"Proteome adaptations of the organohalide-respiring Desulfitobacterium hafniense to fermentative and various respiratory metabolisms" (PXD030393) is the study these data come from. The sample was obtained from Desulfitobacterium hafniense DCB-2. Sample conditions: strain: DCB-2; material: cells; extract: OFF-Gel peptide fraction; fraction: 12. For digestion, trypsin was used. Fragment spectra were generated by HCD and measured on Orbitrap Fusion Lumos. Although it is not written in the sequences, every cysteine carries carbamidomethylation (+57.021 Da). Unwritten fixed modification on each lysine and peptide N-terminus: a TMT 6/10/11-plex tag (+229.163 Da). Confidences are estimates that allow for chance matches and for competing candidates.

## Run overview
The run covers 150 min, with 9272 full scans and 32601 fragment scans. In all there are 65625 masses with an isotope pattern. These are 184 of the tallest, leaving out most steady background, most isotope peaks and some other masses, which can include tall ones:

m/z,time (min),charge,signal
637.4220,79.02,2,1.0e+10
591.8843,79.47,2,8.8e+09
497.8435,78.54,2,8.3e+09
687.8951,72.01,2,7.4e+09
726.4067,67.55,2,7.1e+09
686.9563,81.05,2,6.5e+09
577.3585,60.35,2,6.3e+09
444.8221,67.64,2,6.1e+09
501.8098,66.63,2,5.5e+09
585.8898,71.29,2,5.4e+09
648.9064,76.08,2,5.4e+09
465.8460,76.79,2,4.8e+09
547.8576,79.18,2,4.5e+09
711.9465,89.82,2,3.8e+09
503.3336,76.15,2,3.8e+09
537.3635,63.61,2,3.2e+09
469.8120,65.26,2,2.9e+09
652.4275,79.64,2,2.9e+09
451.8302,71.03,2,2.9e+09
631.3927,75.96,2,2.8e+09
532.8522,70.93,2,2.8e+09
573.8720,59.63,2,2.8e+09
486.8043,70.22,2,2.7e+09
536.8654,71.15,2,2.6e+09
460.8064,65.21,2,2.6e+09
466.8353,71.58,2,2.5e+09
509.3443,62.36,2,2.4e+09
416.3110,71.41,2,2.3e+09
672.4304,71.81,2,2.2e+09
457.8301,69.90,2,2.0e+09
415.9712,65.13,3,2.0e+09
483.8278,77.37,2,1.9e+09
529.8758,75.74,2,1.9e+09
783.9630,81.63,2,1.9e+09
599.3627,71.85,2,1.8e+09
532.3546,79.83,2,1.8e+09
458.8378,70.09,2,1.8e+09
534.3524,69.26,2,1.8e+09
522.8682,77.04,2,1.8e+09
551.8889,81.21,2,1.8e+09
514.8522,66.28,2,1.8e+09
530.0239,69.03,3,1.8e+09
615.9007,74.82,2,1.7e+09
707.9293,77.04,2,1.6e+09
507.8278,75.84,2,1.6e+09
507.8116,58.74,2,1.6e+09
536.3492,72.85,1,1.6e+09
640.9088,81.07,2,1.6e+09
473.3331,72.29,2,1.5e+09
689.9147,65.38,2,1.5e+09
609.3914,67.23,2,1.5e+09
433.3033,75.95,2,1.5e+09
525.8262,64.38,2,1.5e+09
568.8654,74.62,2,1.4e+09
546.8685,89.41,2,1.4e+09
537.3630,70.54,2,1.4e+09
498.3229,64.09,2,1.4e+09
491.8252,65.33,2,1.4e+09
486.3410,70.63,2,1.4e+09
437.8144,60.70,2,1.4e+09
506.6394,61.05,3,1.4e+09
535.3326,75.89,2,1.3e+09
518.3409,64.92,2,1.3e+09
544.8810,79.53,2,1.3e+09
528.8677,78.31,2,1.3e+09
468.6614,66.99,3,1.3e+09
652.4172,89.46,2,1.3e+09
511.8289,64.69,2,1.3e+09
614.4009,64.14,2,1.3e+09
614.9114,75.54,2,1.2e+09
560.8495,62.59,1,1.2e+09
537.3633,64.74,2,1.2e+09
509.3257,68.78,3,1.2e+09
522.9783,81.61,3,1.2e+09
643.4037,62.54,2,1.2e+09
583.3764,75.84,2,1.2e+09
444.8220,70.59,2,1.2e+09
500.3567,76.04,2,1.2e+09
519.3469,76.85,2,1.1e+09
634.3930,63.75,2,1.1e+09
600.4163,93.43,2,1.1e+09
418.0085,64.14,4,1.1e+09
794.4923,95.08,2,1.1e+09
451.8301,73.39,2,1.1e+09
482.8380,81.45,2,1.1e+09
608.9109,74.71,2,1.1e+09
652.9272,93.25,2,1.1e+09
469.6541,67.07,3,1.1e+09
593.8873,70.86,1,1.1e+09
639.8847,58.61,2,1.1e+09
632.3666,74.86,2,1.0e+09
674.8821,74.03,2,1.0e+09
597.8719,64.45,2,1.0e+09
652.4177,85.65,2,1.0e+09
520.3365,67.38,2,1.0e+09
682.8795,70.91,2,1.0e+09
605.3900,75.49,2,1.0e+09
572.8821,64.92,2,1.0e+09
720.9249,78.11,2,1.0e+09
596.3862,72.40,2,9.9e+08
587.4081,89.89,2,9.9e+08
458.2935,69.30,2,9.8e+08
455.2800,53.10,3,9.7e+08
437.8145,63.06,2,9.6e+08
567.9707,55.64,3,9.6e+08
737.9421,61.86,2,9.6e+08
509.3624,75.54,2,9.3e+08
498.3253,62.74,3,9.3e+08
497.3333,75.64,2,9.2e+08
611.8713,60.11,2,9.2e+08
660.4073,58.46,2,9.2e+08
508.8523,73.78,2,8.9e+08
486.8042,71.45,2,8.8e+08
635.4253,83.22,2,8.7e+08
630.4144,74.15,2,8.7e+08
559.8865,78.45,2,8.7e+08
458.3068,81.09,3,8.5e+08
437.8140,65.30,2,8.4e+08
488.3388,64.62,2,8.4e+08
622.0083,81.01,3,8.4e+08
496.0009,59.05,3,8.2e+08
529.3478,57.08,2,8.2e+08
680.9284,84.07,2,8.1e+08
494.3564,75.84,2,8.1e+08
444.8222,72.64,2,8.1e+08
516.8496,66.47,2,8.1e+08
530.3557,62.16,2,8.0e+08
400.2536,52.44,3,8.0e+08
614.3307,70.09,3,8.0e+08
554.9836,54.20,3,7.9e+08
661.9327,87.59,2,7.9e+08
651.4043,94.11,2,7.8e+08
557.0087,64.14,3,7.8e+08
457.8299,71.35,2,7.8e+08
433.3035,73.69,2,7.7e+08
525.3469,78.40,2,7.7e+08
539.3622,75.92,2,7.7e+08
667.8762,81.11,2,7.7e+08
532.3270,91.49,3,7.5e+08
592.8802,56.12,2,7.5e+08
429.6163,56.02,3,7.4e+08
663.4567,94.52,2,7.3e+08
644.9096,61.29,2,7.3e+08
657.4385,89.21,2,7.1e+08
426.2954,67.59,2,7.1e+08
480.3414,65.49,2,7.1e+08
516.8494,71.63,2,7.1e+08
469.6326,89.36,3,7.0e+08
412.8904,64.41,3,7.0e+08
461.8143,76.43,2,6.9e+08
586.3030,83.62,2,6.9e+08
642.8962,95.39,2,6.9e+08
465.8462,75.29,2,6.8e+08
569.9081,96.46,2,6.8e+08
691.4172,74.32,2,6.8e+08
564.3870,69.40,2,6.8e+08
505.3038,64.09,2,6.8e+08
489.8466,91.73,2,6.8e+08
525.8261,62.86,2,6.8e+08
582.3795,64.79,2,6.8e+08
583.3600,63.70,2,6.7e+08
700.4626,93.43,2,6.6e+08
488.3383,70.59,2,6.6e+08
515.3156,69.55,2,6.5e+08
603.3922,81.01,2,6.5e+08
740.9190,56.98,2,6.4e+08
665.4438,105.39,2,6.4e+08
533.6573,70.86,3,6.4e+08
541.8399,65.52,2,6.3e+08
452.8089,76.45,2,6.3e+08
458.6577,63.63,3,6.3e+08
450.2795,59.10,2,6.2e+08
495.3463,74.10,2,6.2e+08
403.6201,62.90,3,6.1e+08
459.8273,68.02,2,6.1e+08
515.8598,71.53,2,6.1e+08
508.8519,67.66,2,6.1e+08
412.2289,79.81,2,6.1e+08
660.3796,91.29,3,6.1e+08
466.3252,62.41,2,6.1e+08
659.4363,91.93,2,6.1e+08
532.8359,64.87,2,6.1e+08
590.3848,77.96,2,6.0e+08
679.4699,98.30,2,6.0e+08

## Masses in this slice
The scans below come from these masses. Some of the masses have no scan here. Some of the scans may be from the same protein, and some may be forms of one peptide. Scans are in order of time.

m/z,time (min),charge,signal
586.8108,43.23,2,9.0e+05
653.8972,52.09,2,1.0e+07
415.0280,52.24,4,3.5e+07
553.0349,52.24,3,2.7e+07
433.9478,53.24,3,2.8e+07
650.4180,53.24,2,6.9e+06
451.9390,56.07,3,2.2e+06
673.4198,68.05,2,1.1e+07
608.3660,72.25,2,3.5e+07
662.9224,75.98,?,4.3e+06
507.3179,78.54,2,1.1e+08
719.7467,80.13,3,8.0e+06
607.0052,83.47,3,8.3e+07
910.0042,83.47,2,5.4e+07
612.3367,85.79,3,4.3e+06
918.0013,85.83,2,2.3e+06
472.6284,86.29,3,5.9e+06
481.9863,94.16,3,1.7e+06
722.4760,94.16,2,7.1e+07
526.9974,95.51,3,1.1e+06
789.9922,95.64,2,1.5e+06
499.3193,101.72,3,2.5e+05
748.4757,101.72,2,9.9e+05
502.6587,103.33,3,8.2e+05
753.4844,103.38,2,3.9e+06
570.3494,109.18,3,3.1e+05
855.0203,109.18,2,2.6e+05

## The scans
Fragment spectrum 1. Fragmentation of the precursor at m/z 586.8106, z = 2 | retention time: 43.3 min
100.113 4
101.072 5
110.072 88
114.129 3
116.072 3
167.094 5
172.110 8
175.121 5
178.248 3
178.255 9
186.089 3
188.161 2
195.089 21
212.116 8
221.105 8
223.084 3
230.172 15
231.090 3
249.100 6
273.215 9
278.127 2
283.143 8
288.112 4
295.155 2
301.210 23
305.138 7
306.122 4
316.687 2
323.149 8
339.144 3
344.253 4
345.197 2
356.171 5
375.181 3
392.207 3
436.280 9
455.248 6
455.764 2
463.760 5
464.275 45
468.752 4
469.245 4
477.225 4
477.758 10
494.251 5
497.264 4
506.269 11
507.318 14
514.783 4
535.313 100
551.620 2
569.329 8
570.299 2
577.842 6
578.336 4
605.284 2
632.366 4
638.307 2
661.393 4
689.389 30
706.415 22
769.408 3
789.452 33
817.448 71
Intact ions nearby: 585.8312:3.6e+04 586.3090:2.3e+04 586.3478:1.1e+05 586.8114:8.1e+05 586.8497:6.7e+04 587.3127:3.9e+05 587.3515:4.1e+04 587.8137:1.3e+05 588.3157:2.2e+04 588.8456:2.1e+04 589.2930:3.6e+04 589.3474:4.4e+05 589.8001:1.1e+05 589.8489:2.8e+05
Possible peptides: unidentified

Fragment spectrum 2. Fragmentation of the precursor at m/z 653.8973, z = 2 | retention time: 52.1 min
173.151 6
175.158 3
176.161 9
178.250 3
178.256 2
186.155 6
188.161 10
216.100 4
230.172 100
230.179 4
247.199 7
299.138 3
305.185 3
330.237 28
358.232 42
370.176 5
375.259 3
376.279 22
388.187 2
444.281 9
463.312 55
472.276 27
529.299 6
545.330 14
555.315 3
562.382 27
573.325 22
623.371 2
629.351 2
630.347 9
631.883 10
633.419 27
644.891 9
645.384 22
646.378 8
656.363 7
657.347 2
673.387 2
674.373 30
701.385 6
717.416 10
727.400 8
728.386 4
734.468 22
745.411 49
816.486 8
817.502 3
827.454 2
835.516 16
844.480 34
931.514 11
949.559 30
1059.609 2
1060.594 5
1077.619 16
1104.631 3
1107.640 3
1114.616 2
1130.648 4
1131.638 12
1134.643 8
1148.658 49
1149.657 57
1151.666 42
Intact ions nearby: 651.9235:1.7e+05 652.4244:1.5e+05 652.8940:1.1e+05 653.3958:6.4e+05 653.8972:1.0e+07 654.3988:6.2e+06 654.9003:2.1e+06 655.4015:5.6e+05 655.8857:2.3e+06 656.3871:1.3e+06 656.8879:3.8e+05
Possible peptides:
1. QNTTAVSK - 99%
Annotated peaks: 216.100 internal-NT | 230.172 cleaved tag | 330.237 a1 | 358.232 b1 | 376.279 y1 | 388.187 internal-NTTA | 444.281 a2 | 463.312 y2 | 472.276 b2 | 545.330 a3 | 555.315 b3-H2O | 562.382 y3 | 573.325 b3 | 633.419 y4 | 644.891 p-H2O(2+) | 645.384 p-NH3(2+) | 646.378 a4 | 656.363 b4-H2O | 657.347 b4-NH3 | 674.373 b4 | 717.416 a5 | 727.400 b5-H2O | 728.386 b5-NH3 | 734.468 y5 | 745.411 b5 | 816.486 a6 | 817.502 y6-H2O | 827.454 b6-NH3 | 835.516 y6 | 844.480 b6 | 931.514 b7 | 949.559 y7

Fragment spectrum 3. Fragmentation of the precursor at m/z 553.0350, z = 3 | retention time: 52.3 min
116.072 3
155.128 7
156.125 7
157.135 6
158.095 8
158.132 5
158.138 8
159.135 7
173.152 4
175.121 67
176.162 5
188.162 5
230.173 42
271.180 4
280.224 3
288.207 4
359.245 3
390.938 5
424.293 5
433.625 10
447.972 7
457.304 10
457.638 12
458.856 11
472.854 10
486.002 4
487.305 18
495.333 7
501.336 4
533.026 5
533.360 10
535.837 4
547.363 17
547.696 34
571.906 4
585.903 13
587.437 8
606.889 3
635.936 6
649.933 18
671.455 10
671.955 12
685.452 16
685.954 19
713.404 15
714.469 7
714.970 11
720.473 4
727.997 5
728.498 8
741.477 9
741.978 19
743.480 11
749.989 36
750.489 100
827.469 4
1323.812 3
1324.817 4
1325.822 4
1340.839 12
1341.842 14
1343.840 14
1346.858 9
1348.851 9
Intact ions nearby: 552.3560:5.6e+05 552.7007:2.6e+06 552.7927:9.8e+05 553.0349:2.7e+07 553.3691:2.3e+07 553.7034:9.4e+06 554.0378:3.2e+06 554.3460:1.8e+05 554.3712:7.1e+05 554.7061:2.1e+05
Possible peptides:
1. KKPEQALR - 99%
Annotated peaks: 158.095 y1-NH3 | 175.121 y1 | 230.173 cleaved tag | 271.180 y2-NH3 | 288.207 y2 | 359.245 y3 | 472.854 b2(2+) | 487.305 y4 | 535.837 y7(2+) | 547.363 p-NH3(3+) | 585.903 b4(2+) | 587.437 b1 | 649.933 b5(2+) | 685.452 b6(2+) | 685.954 b6(2+) iso1 | 713.404 y6

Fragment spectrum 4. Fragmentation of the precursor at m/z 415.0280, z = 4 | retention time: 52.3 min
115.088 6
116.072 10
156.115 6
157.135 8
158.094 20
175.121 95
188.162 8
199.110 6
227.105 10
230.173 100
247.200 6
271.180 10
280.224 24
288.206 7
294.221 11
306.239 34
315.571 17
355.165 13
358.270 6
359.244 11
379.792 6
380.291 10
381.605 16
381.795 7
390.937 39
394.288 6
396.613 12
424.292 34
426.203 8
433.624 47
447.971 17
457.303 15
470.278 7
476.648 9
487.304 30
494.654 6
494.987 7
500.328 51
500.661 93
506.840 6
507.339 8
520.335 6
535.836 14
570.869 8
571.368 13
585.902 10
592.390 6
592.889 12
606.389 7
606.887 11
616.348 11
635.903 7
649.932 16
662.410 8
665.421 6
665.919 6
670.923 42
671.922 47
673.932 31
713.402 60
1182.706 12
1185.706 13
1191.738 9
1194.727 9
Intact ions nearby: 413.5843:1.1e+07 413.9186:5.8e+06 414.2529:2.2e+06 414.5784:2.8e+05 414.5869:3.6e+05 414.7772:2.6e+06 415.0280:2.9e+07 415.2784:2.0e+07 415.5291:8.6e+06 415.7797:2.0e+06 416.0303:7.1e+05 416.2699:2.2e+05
The same neutral mass as scan 3, in a different charge state and at about the same time. Recurring here: scan 3's b4(2+), b5(2+), y1, y2, y3, y4, y6 and y7(2+).
Possible peptides:
1. KKPEQALR - 99%
Annotated peaks: 158.094 y1-NH3 | 175.121 y1 | 230.173 cleaved tag | 271.180 y2-NH3 | 288.206 y2 | 294.221 b1(2+) | 315.571 b2(3+) | 355.165 internal-PEQ | 359.244 y3 | 390.937 b4(3+) | 426.203 internal-PEQA | 433.624 b5(3+) | 457.303 b6(3+) | 470.278 y4-NH3 | 487.304 y4 | 535.836 y7(2+) | 585.902 b4(2+) | 616.348 y5 | 649.932 b5(2+) | 713.402 y6

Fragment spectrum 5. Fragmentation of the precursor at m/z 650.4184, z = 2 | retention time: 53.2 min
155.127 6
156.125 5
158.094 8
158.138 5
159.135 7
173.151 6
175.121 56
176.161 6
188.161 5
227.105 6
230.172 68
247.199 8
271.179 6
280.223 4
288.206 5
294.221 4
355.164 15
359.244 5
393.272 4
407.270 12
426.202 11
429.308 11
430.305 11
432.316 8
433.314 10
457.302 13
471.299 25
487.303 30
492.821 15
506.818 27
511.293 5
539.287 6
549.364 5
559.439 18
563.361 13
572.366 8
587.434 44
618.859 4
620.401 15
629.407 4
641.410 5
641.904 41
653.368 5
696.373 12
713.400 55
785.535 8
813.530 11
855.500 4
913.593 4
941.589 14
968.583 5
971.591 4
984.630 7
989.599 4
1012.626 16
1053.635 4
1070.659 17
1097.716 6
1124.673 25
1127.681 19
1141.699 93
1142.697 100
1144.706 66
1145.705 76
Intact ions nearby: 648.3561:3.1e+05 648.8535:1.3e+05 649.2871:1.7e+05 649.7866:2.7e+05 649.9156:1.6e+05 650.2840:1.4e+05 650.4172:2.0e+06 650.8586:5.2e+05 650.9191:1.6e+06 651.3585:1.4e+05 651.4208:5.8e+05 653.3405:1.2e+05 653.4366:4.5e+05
Compared with scan 4, this peptide measures about 357.26 Da lighter. Recurring here: scan 4's y1, y2, y3, y4 and y6. Moved by the same mass, divided by the ion's charge: scan 4's b5(2+) to 471.299 (b4(2+) here).
Possible peptides:
1. KPEQALR - 98%
Annotated peaks: 158.094 y1-NH3 | 175.121 y1 | 230.172 cleaved tag | 271.179 y2-NH3 | 288.206 y2 | 355.164 internal-PEQ | 359.244 y3 | 426.202 internal-PEQA | 471.299 b4(2+) | 487.303 y4 | 506.818 b5(2+) | 539.287 internal-PEQAL | 559.439 a1 | 563.361 b6(2+) | 587.434 b1 | 641.410 p-H2O(2+) | 641.904 p-NH3(2+) | 696.373 y6-NH3 | 713.400 y6 | 785.535 a3 | 813.530 b3 | 913.593 a4 | 941.589 b4 | 984.630 a5 | 1012.626 b5

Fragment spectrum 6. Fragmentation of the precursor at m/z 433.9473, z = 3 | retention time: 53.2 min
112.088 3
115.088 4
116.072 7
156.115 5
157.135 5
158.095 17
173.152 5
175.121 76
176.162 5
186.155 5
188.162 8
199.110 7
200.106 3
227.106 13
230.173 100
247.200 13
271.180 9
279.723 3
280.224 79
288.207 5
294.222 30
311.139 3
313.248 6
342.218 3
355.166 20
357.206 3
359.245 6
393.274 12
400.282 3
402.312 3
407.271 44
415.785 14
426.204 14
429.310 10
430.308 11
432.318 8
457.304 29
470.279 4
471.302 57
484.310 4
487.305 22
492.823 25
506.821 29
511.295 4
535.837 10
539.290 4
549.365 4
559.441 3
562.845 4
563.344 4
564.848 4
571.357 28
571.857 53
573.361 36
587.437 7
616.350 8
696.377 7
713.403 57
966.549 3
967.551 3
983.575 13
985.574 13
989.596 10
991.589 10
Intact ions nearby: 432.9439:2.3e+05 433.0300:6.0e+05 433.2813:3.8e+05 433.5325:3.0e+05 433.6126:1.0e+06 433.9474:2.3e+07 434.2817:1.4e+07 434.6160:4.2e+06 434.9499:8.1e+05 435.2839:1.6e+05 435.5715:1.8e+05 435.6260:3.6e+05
The same neutral mass as scan 5, at another charge and at about the same time. Shared peaks include that scan's b1, b4(2+), b5(2+), y1, y2, y3, y4 and y6.
Possible peptides:
1. KPEQALR - 99%
Annotated peaks: 112.088 imm(R-NH3) | 158.095 y1-NH3 | 175.121 y1 | 230.173 cleaved tag | 271.180 y2-NH3 | 288.207 y2 | 294.222 b1(2+) | 342.218 y3-NH3 | 355.166 internal-PEQ | 357.206 y6(2+) | 359.245 y3 | 407.271 b3(2+) | 426.204 internal-PEQA | 470.279 y4-NH3 | 471.302 b4(2+) | 487.305 y4 | 506.821 b5(2+) | 539.290 internal-PEQAL | 559.441 a1 | 587.437 b1 | 616.350 y5 | 696.377 y6-NH3 | 713.403 y6

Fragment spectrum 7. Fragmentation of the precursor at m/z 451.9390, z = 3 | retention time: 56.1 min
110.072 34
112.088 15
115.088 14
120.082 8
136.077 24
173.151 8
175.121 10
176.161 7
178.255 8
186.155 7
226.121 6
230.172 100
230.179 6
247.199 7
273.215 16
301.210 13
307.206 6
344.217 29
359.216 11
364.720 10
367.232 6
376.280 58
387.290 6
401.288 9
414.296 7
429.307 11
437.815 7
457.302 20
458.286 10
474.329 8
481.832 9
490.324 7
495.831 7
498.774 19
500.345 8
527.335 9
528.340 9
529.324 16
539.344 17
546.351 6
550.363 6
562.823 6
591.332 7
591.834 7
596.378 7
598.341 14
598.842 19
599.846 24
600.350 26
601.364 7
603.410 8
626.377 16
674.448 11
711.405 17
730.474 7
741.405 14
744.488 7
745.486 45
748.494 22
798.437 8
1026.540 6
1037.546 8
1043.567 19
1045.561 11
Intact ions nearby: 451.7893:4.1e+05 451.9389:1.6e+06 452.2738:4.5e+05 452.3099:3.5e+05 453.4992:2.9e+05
Possible peptides:
1. NLRDSYK - 99%
Annotated peaks: 112.088 imm(R-NH3) | 136.077 imm(Y) | 230.172 cleaved tag | 307.206 b3(2+) | 344.217 b1 | 364.720 b4(2+) | 376.280 y1 | 429.307 a2 | 457.302 b2 | 539.344 y2 | 596.378 b3-NH3 | 626.377 y3 | 711.405 b4-NH3 | 741.405 y4 | 798.437 b5-NH3

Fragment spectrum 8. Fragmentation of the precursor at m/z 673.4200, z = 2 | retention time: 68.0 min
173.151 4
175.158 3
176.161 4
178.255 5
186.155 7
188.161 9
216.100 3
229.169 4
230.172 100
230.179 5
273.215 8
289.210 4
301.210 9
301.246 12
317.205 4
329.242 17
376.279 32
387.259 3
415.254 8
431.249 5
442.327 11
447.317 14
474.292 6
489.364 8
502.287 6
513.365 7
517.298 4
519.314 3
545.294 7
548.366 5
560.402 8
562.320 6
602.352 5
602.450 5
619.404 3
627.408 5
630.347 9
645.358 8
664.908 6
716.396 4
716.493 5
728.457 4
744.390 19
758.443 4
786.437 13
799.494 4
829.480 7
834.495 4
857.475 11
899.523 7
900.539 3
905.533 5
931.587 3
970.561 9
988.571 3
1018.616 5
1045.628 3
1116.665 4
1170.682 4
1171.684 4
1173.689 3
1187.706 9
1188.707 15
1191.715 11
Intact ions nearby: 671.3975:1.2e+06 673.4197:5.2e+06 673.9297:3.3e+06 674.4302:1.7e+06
Possible peptides:
1. ANSQNLLK - 99%
Annotated peaks: 230.172 cleaved tag | 273.215 a1 | 301.210 b1 | 376.279 y1 | 387.259 a2 | 415.254 b2 | 474.292 a3 | 489.364 y2 | 502.287 b3 | 602.352 a4 | 602.450 y3 | 630.347 b4 | 664.908 p-NH3(2+) | 716.396 a5 | 716.493 y4 | 744.390 b5 | 829.480 a6 | 857.475 b6 | 931.587 y6 | 970.561 b7 | 1045.628 y7
Probably co-isolated: VLANTATAK, 2+, precursor 673.93. Ions: 442.327 b2 | 447.317 y2 | 513.365 b3 | 548.366 y3 | 619.404 y4 | 627.408 b4 | 728.457 b5 | 799.494 b6 | 834.495 y6 | 900.539 b7 | 905.533 y7 | 1018.616 y8

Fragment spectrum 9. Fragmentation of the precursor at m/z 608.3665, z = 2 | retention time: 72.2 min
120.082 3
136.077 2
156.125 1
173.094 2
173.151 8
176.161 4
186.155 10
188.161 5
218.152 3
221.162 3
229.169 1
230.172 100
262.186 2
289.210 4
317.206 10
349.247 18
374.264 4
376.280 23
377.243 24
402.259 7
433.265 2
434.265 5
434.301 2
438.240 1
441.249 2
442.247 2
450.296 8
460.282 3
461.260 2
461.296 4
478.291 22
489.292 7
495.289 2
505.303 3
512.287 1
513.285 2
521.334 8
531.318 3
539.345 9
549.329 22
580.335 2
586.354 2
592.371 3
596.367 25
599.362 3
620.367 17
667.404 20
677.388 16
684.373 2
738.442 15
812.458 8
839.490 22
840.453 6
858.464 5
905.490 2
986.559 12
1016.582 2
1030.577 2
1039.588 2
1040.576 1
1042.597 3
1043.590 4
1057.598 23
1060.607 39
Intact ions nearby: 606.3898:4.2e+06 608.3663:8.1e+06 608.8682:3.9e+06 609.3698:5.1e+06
Possible peptides:
1. FTAAGYK - 99%
Annotated peaks: 120.082 imm(F) | 136.077 imm(Y) | 173.094 internal-TA | 230.172 cleaved tag | 349.247 a1 | 376.280 y1 | 377.243 b1 | 450.296 a2 | 460.282 b2-H2O | 478.291 b2 | 521.334 a3 | 531.318 b3-H2O | 539.345 y2 | 549.329 b3 | 592.371 a4 | 596.367 y3 | 599.362 p-H2O(2+) | 620.367 b4 | 667.404 y4 | 677.388 b5 | 738.442 y5 | 812.458 a6 | 839.490 y6 | 840.453 b6

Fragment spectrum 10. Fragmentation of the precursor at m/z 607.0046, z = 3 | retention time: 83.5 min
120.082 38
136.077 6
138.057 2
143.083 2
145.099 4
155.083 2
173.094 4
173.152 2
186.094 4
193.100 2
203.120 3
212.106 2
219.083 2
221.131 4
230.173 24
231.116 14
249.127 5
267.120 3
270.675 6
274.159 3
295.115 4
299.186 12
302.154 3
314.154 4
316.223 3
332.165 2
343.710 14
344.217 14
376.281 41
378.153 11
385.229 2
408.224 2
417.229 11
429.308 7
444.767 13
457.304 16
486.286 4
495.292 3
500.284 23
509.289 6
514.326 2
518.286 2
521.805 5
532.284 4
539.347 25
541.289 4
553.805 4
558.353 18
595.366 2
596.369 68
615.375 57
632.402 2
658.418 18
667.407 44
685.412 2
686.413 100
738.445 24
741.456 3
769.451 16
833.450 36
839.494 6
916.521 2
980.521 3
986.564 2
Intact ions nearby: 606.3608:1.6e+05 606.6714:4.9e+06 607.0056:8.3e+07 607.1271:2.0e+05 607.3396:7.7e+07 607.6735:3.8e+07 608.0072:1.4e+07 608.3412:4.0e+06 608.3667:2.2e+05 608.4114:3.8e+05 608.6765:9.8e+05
Relative to scan 9, the neutral mass is about 603.27 Da heavier. Shared peaks include scan 9's y1, y2, y3, y4, y5 and y6. Moved by the same mass: scan 9's b1 to 980.521 (b7 here).
Possible peptides:
1. NITGAM[Oxidation]FTAAGYK - 99%
Annotated peaks: 120.082 imm(F) | 136.077 imm(Y) | 143.083 internal-AA | 145.099 internal-TA-CO | 155.083 internal-TA-H2O | 173.094 internal-TA | 219.083 internal-AM[Oxidation] | 221.131 internal-FT-CO | 230.173 cleaved tag | 231.116 internal-FT-H2O | 249.127 internal-FT | 267.120 internal-M[Oxidation]F-CO | 295.115 internal-M[Oxidation]F | 316.223 a1 | 344.217 b1 | 376.281 y1 | 429.308 a2 | 457.304 b2 | 539.347 y2 | 558.353 b3 | 596.369 y3 | 615.375 b4 | 658.418 a5 | 667.407 y4 | 686.413 b5 | 738.445 y5 | 769.451 b6-CH4SO | 833.450 b6 | 839.494 y6 | 916.521 b7-CH4SO | 980.521 b7 | 986.564 y7

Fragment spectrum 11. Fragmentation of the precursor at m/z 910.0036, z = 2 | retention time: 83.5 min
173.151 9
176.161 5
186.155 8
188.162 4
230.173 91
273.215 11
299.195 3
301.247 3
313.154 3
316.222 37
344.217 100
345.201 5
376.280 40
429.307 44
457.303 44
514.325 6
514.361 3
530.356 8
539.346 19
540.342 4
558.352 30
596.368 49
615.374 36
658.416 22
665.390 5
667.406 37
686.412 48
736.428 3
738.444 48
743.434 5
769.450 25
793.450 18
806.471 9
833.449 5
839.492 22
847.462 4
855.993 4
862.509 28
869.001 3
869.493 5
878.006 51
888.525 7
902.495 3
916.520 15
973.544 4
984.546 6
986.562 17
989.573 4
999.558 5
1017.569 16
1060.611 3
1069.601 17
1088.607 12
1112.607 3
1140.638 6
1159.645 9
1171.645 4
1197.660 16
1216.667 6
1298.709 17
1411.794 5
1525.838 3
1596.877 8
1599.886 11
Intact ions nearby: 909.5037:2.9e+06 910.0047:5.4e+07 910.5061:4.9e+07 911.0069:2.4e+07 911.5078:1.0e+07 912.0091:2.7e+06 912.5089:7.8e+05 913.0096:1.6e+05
The same neutral mass as scan 10, in a different charge state and at about the same time. Shared peaks include that scan's b6, y1, y2, y3, y4, y5, y6 and y7.
Possible peptides:
1. NITGAM[Oxidation]FTAAGYK - 99%
Annotated peaks: 230.173 cleaved tag | 316.222 a1 | 344.217 b1 | 376.280 y1 | 429.307 a2 | 457.303 b2 | 530.356 a3 | 539.346 y2 | 540.342 b3-H2O | 558.352 b3 | 596.368 y3 | 615.374 b4 | 658.416 a5 | 667.406 y4 | 686.412 b5 | 738.444 y5 | 769.450 b6-CH4SO | 833.449 b6 | 839.492 y6 | 878.006 p-CH4SO(2+) | 916.520 b7-CH4SO | 986.562 y7 | 1017.569 b8-CH4SO | 1069.601 y8-CH4SO | 1088.607 b9-CH4SO | 1140.638 y9-CH4SO | 1159.645 b10-CH4SO | 1197.660 y10-CH4SO | 1216.667 b11-CH4SO | 1298.709 y11-CH4SO | 1411.794 y12-CH4SO

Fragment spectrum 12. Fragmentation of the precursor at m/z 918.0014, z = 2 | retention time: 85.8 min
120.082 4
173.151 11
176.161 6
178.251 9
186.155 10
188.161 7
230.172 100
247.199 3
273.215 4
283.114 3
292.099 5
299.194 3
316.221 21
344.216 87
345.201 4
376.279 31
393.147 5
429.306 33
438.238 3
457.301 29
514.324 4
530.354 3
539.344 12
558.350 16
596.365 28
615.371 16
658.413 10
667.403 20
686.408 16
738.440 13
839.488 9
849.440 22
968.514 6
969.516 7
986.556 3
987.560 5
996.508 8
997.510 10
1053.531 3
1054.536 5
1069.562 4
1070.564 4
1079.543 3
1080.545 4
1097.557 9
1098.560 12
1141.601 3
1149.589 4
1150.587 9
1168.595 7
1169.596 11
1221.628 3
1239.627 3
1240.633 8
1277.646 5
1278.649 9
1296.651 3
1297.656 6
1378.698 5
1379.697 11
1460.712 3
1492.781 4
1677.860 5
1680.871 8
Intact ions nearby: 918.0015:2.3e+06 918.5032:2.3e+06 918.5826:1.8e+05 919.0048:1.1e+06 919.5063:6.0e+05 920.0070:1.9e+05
Relative to scan 11, this peptide measures about 16.00 Da heavier. Recurring here: scan 11's b5, y1, y2, y3, y4, y5, y6 and y7. Shifted by that mass: that scan's b6 to 849.440.
Possible peptides:
1. NITGAM[Dioxidation]FTAAGYK - 90%
Annotated peaks: 120.082 imm(F) | 230.172 cleaved tag | 292.099 internal-GAM[Dioxidation] | 316.221 a1 | 344.216 b1 | 376.279 y1 | 393.147 internal-TGAM[Dioxidation] | 429.306 a2 | 457.301 b2 | 530.354 a3 | 539.344 y2 | 558.350 b3 | 596.365 y3 | 615.371 b4 | 658.413 a5 | 667.403 y4 | 686.408 b5 | 738.440 y5 | 839.488 y6 | 849.440 b6 | 968.514 a7 | 969.516 a7 iso1 | 986.556 y7 | 996.508 b7 | 1069.562 a8 | 1070.564 a8 iso1 | 1079.543 b8-H2O | 1097.557 b8 | 1098.560 b8 iso1 | 1149.589 y8 | 1150.587 b9-H2O | 1168.595 b9 | 1221.628 b10-H2O | 1239.627 b10 | 1277.646 y10 | 1278.649 b11-H2O | 1296.651 b11 | 1378.698 y11

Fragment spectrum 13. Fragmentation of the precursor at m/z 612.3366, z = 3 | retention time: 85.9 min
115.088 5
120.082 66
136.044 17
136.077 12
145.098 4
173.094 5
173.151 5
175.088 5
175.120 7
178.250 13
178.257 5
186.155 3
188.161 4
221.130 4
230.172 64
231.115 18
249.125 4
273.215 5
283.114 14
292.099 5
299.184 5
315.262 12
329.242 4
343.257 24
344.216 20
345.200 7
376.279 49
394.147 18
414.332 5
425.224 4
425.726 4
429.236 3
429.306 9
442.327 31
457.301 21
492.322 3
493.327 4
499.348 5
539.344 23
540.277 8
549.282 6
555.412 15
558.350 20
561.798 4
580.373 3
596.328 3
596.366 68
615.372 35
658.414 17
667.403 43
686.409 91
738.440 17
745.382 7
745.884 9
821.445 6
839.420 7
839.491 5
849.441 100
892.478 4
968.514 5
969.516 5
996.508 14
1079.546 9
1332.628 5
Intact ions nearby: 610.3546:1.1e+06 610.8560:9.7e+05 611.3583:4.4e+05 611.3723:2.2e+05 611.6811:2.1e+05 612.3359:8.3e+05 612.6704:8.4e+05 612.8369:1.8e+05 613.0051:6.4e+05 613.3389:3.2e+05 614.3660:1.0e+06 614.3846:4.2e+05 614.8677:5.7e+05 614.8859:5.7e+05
The same neutral mass as scan 12, at another charge and at about the same time. The peaks in common include scan 12's b6, b7, y1, y2, y3, y4, y5 and y6.
Possible peptides:
1. NITGAM[Dioxidation]FTAAGYK - 90%
Annotated peaks: 120.082 imm(F) | 136.077 imm(Y) | 145.098 internal-TA-CO | 173.094 internal-TA | 221.130 internal-FT-CO | 230.172 cleaved tag | 231.115 internal-FT-H2O | 249.125 internal-FT | 292.099 internal-GAM[Dioxidation] | 344.216 b1 | 376.279 y1 | 429.306 a2 | 457.301 b2 | 539.344 y2 | 558.350 b3 | 596.366 y3 | 615.372 b4 | 658.414 a5 | 667.403 y4 | 686.409 b5 | 738.440 y5 | 821.445 a6 | 839.491 y6 | 849.441 b6 | 968.514 a7 | 969.516 a7 iso1 | 996.508 b7 | 1079.546 b8-H2O

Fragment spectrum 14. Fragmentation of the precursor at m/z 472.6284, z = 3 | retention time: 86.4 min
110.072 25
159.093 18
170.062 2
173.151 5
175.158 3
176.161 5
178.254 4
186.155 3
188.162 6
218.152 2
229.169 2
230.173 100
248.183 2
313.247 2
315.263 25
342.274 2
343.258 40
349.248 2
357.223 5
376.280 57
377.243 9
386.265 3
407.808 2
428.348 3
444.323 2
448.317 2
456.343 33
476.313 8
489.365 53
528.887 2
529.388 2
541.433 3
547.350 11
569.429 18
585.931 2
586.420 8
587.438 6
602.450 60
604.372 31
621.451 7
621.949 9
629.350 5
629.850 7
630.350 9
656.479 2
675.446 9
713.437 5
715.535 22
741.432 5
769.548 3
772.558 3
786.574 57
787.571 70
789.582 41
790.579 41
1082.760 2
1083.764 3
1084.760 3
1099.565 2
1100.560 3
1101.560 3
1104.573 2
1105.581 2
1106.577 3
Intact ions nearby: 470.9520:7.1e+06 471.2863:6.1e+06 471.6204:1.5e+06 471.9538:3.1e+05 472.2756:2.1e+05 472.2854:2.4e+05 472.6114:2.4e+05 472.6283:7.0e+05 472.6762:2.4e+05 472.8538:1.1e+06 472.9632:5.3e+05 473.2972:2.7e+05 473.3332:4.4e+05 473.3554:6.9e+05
Possible peptides:
1. FVAGHWLK - 99%
Annotated peaks: 110.072 imm(H) | 159.093 imm(W) | 230.173 cleaved tag | 349.248 a1 | 376.280 y1 | 377.243 b1 | 448.317 a2 | 476.313 b2 | 489.365 y2 | 547.350 b3 | 604.372 b4 | 675.446 y3 | 713.437 a5 | 741.432 b5

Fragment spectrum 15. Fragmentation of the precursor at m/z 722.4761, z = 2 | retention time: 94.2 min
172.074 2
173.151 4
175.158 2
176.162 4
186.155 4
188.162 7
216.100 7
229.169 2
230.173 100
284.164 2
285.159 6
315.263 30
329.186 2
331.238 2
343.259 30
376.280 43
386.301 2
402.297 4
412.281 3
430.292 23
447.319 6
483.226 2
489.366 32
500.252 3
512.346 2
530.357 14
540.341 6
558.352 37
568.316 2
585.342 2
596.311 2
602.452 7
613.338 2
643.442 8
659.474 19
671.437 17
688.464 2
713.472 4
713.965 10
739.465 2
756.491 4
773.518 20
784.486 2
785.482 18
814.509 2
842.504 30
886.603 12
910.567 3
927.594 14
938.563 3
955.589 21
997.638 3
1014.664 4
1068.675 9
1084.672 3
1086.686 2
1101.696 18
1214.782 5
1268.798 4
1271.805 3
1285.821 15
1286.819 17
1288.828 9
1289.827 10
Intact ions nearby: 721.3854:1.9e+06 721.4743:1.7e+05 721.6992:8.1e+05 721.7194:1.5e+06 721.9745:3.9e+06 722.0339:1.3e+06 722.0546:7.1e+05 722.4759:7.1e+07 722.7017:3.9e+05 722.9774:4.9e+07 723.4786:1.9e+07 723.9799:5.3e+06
Possible peptides:
1. ISQLNGIIK - 99%
Annotated peaks: 172.074 internal-NG | 216.100 internal-SQ | 230.173 cleaved tag | 285.159 internal-LNG | 315.263 a1 | 329.186 internal-SQL | 343.259 b1 | 376.280 y1 | 402.297 a2 | 412.281 b2-H2O | 430.292 b2 | 489.366 y2 | 530.357 a3 | 540.341 b3-H2O | 558.352 b3 | 602.452 y3 | 643.442 a4 | 659.474 y4 | 671.437 b4 | 713.472 p-H2O(2+) | 713.965 p-NH3(2+) | 756.491 y5-NH3 | 773.518 y5 | 785.482 b5 | 814.509 a6 | 842.504 b6 | 886.603 y6 | 927.594 a7 | 938.563 b7-NH3 | 955.589 b7 | 997.638 y7-NH3 | 1014.664 y7 | 1068.675 b8 | 1084.672 y8-NH3 | 1101.696 y8

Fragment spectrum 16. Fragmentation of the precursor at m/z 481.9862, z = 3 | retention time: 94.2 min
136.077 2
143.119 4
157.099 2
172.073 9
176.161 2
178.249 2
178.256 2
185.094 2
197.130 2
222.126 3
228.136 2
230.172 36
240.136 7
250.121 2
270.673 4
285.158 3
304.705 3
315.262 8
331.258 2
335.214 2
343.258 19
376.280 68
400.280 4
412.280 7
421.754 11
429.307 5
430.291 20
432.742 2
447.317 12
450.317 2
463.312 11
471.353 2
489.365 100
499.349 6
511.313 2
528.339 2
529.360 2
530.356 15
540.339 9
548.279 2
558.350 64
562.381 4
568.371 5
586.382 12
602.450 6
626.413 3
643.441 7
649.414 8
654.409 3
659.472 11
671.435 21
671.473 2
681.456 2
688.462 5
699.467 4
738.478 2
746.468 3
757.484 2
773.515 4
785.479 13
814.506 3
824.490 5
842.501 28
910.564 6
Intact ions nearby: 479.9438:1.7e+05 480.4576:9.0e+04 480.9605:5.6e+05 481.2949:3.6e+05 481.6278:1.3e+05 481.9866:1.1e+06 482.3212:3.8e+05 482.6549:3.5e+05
Same neutral mass as scan 15, at another charge and at about the same time. The peaks in common include that scan's b4, b5, b6, y1, y2, y3, y4 and y5.
Possible peptides:
1. ISQLNGIIK - 99%
Annotated peaks: 172.073 internal-NG | 228.136 internal-LN | 230.172 cleaved tag | 285.158 internal-LNG | 315.262 a1 | 343.258 b1 | 376.280 y1 | 412.280 b2-H2O | 430.291 b2 | 471.353 y2-H2O | 489.365 y2 | 530.356 a3 | 540.339 b3-H2O | 558.350 b3 | 602.450 y3 | 643.441 a4 | 654.409 b4-NH3 | 659.472 y4 | 671.435 b4 | 757.484 a5 | 773.515 y5 | 785.479 b5 | 814.506 a6 | 824.490 b6-H2O | 842.501 b6

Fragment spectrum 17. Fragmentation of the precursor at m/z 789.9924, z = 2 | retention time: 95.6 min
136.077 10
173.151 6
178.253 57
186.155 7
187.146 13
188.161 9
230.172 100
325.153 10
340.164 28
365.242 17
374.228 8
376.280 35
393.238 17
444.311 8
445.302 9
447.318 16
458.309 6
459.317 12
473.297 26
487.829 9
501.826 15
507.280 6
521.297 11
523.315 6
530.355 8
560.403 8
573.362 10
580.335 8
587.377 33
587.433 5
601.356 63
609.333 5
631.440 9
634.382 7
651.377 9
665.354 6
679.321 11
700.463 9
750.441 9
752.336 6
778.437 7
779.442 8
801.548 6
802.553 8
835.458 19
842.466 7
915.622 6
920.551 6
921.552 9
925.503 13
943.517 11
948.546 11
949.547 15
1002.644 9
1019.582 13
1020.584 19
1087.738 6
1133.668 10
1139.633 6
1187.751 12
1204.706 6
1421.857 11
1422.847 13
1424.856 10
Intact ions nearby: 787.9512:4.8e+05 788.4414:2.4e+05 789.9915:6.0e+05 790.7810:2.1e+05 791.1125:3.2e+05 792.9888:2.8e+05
Possible peptides:
1. YGGTGLGLALAK - 99%
Annotated peaks: 136.077 imm(Y) | 230.172 cleaved tag | 365.242 a1 | 376.280 y1 | 393.238 b1 | 447.318 y2 | 507.280 b3 | 560.403 y3 | 631.440 y4 | 665.354 b5 | 750.441 a6 | 778.437 b6 | 801.548 y6 | 835.458 b7 | 920.551 a8 | 948.546 b8 | 1019.582 b9

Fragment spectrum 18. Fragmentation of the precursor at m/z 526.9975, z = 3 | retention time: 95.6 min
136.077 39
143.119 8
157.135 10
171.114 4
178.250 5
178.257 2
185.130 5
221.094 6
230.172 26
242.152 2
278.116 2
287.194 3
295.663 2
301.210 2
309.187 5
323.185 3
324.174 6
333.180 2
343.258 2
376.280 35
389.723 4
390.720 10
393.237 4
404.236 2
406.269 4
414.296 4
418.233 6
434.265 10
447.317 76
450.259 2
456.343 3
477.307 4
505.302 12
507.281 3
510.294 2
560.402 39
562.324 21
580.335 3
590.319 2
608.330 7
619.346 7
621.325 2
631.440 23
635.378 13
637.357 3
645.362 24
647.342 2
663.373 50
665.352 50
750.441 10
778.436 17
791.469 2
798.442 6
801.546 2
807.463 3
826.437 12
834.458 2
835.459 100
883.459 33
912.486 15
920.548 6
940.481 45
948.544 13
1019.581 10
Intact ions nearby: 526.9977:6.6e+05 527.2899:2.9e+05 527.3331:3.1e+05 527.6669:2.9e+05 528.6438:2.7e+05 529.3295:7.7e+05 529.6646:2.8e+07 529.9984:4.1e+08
Same neutral mass as scan 17, in a different charge state and at about the same time. The peaks in common include scan 17's b7, b8, b9, y1, y2, y3, y4 and y6.
Possible peptides:
1. YGGTGLGLALAK - 99%
Annotated peaks: 136.077 imm(Y) | 143.119 internal-GL-CO | 157.135 internal-LA-CO | 171.114 internal-GL | 185.130 internal-LA | 230.172 cleaved tag | 242.152 internal-GLA | 376.280 y1 | 393.237 b1 | 447.317 y2 | 450.259 b2 | 507.281 b3 | 560.402 y3 | 580.335 a4 | 590.319 b4-H2O | 608.330 b4 | 631.440 y4 | 637.357 a5 | 647.342 b5-H2O | 665.352 b5 | 750.441 a6 | 778.436 b6 | 801.546 y6 | 807.463 a7 | 835.459 b7 | 920.548 a8 | 948.544 b8 | 1019.581 b9

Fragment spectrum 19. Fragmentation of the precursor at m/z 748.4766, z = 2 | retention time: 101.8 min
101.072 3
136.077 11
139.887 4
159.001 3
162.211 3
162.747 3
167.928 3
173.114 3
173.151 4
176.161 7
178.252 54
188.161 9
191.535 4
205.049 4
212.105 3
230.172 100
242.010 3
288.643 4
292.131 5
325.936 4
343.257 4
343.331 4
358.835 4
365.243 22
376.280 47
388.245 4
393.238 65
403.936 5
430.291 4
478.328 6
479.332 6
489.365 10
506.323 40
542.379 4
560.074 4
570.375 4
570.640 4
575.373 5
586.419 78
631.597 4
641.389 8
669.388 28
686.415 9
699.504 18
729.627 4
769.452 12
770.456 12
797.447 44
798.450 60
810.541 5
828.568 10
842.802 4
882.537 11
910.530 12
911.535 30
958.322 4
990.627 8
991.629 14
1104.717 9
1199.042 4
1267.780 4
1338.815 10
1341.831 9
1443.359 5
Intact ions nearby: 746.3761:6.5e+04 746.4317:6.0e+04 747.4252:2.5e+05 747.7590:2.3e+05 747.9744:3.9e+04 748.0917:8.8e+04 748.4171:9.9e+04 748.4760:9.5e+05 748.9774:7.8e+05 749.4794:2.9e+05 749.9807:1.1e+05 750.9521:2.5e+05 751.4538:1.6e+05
Possible peptides:
1. YIYQLPLK - 99%
Annotated peaks: 101.072 imm(Q) | 136.077 imm(Y) | 230.172 cleaved tag | 292.131 internal-YQ | 365.243 a1 | 376.280 y1 | 393.238 b1 | 478.328 a2 | 489.365 y2 | 506.323 b2 | 586.419 y3 | 641.389 a3 | 669.388 b3 | 699.504 y4 | 769.452 a4 | 797.447 b4 | 810.541 y5-NH3 | 882.537 a5 | 910.530 b5 | 990.627 y6

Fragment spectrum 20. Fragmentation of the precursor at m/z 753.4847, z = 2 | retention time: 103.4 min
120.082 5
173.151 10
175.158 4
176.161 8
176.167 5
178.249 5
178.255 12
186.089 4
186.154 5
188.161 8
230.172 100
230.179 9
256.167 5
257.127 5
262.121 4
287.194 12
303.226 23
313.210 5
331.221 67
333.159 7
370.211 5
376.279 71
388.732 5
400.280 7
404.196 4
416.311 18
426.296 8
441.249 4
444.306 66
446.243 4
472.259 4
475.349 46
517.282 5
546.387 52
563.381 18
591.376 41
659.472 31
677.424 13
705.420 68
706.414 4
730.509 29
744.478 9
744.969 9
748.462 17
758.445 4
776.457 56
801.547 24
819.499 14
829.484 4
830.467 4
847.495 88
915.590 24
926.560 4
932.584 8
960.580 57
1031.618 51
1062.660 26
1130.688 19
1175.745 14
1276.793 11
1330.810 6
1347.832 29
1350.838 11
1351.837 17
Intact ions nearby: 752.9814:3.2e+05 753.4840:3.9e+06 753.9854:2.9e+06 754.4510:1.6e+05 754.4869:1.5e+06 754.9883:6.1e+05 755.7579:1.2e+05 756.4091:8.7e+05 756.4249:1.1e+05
Possible peptides:
1. TLFNAALAVK - 99%
Annotated peaks: 120.082 imm(F) | 186.089 internal-NA | 230.172 cleaved tag | 256.167 internal-AAL | 257.127 internal-NAA | 262.121 internal-FN | 303.226 a1 | 331.221 b1 | 333.159 internal-FNA | 370.211 internal-NAAL | 376.279 y1 | 404.196 internal-FNAA | 416.311 a2 | 426.296 b2-H2O | 444.306 b2 | 446.243 internal-LFNA | 475.349 y2 | 546.387 y3 | 563.381 a3 | 591.376 b3 | 659.472 y4 | 677.424 a4 | 705.420 b4 | 730.509 y5 | 744.478 p-H2O(2+) | 744.969 p-NH3(2+) | 748.462 a5 | 758.445 b5-H2O | 776.457 b5 | 801.547 y6 | 819.499 a6 | 829.484 b6-H2O | 830.467 b6-NH3 | 847.495 b6 | 915.590 y7 | 932.584 a7 | 960.580 b7 | 1031.618 b8 | 1062.660 y8 | 1130.688 b9 | 1175.745 y9

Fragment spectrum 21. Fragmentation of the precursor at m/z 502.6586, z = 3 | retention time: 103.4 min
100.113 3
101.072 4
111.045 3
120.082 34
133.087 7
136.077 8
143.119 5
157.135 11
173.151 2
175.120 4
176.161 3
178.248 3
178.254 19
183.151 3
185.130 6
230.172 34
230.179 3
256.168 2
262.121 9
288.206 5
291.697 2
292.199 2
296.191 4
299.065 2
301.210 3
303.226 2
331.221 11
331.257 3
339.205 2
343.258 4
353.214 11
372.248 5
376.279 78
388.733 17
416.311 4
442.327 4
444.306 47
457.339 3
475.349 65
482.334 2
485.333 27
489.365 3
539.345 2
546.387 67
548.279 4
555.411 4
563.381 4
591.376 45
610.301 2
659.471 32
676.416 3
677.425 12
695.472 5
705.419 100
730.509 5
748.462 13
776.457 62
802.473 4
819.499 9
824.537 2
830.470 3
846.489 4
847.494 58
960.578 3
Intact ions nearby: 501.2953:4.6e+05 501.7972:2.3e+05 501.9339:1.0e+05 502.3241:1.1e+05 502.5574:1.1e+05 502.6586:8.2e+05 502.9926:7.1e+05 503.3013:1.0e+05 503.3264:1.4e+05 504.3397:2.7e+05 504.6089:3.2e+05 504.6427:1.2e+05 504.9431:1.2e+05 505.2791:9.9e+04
Same neutral mass as scan 20, at another charge and at about the same time. The peaks in common include scan 20's b5, b6, b7, y1, y2, y3, y4 and y5.
Possible peptides:
1. TLFNAALAVK - 99%
Annotated peaks: 120.082 imm(F) | 157.135 internal-AL-CO | 185.130 internal-AL | 230.172 cleaved tag | 256.168 internal-AAL | 262.121 internal-FN | 303.226 a1 | 331.221 b1 | 376.279 y1 | 416.311 a2 | 444.306 b2 | 457.339 y2-H2O | 475.349 y2 | 546.387 y3 | 563.381 a3 | 591.376 b3 | 659.471 y4 | 677.425 a4 | 705.419 b4 | 730.509 y5 | 748.462 a5 | 776.457 b5 | 819.499 a6 | 830.470 b6-NH3 | 847.494 b6 | 960.578 b7

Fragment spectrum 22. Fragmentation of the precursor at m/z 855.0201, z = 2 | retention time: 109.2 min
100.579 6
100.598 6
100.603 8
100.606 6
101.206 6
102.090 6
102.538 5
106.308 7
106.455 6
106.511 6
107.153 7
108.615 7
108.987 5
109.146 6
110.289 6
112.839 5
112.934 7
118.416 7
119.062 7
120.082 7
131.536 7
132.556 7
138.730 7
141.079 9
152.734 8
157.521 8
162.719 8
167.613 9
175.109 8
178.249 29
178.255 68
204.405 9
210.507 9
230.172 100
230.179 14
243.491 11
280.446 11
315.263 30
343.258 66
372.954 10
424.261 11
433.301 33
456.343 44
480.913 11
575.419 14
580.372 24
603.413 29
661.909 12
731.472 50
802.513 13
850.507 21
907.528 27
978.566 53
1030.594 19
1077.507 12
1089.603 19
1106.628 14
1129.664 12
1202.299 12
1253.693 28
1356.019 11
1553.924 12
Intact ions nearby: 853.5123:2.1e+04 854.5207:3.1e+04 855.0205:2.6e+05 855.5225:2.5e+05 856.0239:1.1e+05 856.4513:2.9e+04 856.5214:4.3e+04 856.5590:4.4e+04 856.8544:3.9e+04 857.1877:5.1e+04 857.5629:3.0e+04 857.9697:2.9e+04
Possible peptides:
1. LLFQAGGGGVFGK - 99%
Annotated peaks: 120.082 imm(F) | 230.172 cleaved tag | 315.263 a1 | 343.258 b1 | 433.301 y2 | 456.343 b2 | 575.419 a3 | 580.372 y3 | 603.413 b3 | 731.472 b4 | 802.513 b5 | 850.507 y7 | 907.528 y8 | 978.566 y9 | 1030.594 b9 | 1089.603 y10-NH3 | 1106.628 y10 | 1129.664 b10 | 1253.693 y11

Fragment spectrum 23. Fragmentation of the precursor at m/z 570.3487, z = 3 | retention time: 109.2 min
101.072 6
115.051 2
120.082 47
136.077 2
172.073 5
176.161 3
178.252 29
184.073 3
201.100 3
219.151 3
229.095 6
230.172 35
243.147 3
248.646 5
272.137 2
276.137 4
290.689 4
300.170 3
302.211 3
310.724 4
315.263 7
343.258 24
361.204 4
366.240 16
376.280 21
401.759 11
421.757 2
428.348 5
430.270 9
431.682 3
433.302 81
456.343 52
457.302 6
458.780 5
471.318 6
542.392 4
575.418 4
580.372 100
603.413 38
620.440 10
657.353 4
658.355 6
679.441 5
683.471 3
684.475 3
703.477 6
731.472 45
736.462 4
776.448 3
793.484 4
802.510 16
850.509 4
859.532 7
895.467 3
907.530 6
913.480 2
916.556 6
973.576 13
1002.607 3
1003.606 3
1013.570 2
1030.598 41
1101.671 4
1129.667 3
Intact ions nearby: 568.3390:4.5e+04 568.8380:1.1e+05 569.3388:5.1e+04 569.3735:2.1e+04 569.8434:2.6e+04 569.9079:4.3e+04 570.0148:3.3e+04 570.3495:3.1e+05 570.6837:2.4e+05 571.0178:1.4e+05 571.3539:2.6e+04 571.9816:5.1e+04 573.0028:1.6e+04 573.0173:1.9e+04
Same neutral mass as scan 22, at another charge and at about the same time. Shared peaks include scan 22's b4, b5, b9, b10, y2, y3, y7 and y8.
Possible peptides:
1. LLFQAGGGGVFGK - 99%
Annotated peaks: 101.072 imm(Q) | 115.051 internal-GG | 120.082 imm(F) | 172.073 internal-GGG | 229.095 internal-GGGG | 230.172 cleaved tag | 276.137 internal-FQ | 290.689 y3(2+) | 315.263 a1 | 343.258 b1 | 376.280 y1 | 428.348 a2 | 433.302 y2 | 456.343 b2 | 575.418 a3 | 580.372 y3 | 603.413 b3 | 679.441 y4 | 703.477 a4 | 731.472 b4 | 736.462 y5 | 793.484 y6 | 802.510 b5 | 850.509 y7 | 859.532 b6 | 907.530 y8 | 916.556 b7 | 973.576 b8 | 1002.607 a9 | 1003.606 a9 iso1 | 1013.570 b9-NH3 | 1030.598 b9 | 1101.671 a10 | 1129.667 b10

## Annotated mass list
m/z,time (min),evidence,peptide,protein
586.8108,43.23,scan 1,no label,-
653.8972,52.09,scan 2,QNTTAVSK,Methyl-accepting chemotaxis sensory transducer (B8FVJ6)
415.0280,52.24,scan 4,KKPEQALR,Methyl-accepting chemotaxis sensory transducer (B8FVJ6)
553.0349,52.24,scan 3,KKPEQALR,Methyl-accepting chemotaxis sensory transducer (B8FVJ6)
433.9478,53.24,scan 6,KPEQALR,Methyl-accepting chemotaxis sensory transducer (B8FVJ6)
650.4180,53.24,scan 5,KPEQALR,Methyl-accepting chemotaxis sensory transducer (B8FVJ6)
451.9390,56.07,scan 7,NLRDSYK,DSY3155
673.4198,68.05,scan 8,ANSQNLLK,Circadian input-output histidine kinase CikA (B8G222)
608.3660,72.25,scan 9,FTAAGYK,DSY3155
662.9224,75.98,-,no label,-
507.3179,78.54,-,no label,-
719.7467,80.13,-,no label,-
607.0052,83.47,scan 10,NITGAM[Oxidation]FTAAGYK,DSY3155
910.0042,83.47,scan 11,NITGAM[Oxidation]FTAAGYK,DSY3155
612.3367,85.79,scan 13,NITGAM[Dioxidation]FTAAGYK,DSY3155
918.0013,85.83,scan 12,NITGAM[Dioxidation]FTAAGYK,DSY3155
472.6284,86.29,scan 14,FVAGHWLK,Uncharacterized protein (B8FP51)
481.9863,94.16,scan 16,ISQLNGIIK,Methyl-accepting chemotaxis sensory transducer (B8FVJ6)
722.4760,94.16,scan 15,ISQLNGIIK,Methyl-accepting chemotaxis sensory transducer (B8FVJ6)
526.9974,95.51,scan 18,YGGTGLGLALAK,Circadian input-output histidine kinase CikA (B8G222)
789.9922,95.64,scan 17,YGGTGLGLALAK,Circadian input-output histidine kinase CikA (B8G222)
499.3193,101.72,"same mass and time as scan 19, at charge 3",YIYQLPLK,TIGR00375 family protein (B8FQ20)
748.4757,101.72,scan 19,YIYQLPLK,TIGR00375 family protein (B8FQ20)
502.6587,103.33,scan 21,TLFNAALAVK,Uncharacterized protein (B8FP51)
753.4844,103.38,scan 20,TLFNAALAVK,Uncharacterized protein (B8FP51)
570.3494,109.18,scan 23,LLFQAGGGGVFGK,TIGR00375 family protein (B8FQ20)
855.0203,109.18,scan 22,LLFQAGGGGVFGK,TIGR00375 family protein (B8FQ20)

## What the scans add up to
- Scans 2, 3, 4, 5, 6, 15 and 16: 4 peptides of Methyl-accepting chemotaxis sensory transducer (Dhaf_4393, B8FVJ6). These scans cover residues 51-59, 129-136 and 333-340 of its 415 residues.
- Scans 7, 9, 10, 11, 12 and 13: 3 peptides of Corrinoid protein DSY3155 (DSY3155, Q24SP8). These scans cover residues 111-123 and 172-178 of its 216 residues.
- Scans 8, 17 and 18: 2 peptides of Circadian input-output histidine kinase CikA (Dhaf_1284, B8G222). These scans cover residues 368-375 and 508-519 of its 560 residues.
- Scans 14, 20 and 21: 2 peptides of Uncharacterized protein (Dhaf_1524, B8FP51). These scans cover residues 253-260 and 303-312 of its 425 residues.
- Scans 19, 22 and 23: 2 peptides of TIGR00375 family protein (Dhaf_3463, B8FQ20). These scans cover residues 310-317 and 369-381 of its 387 residues.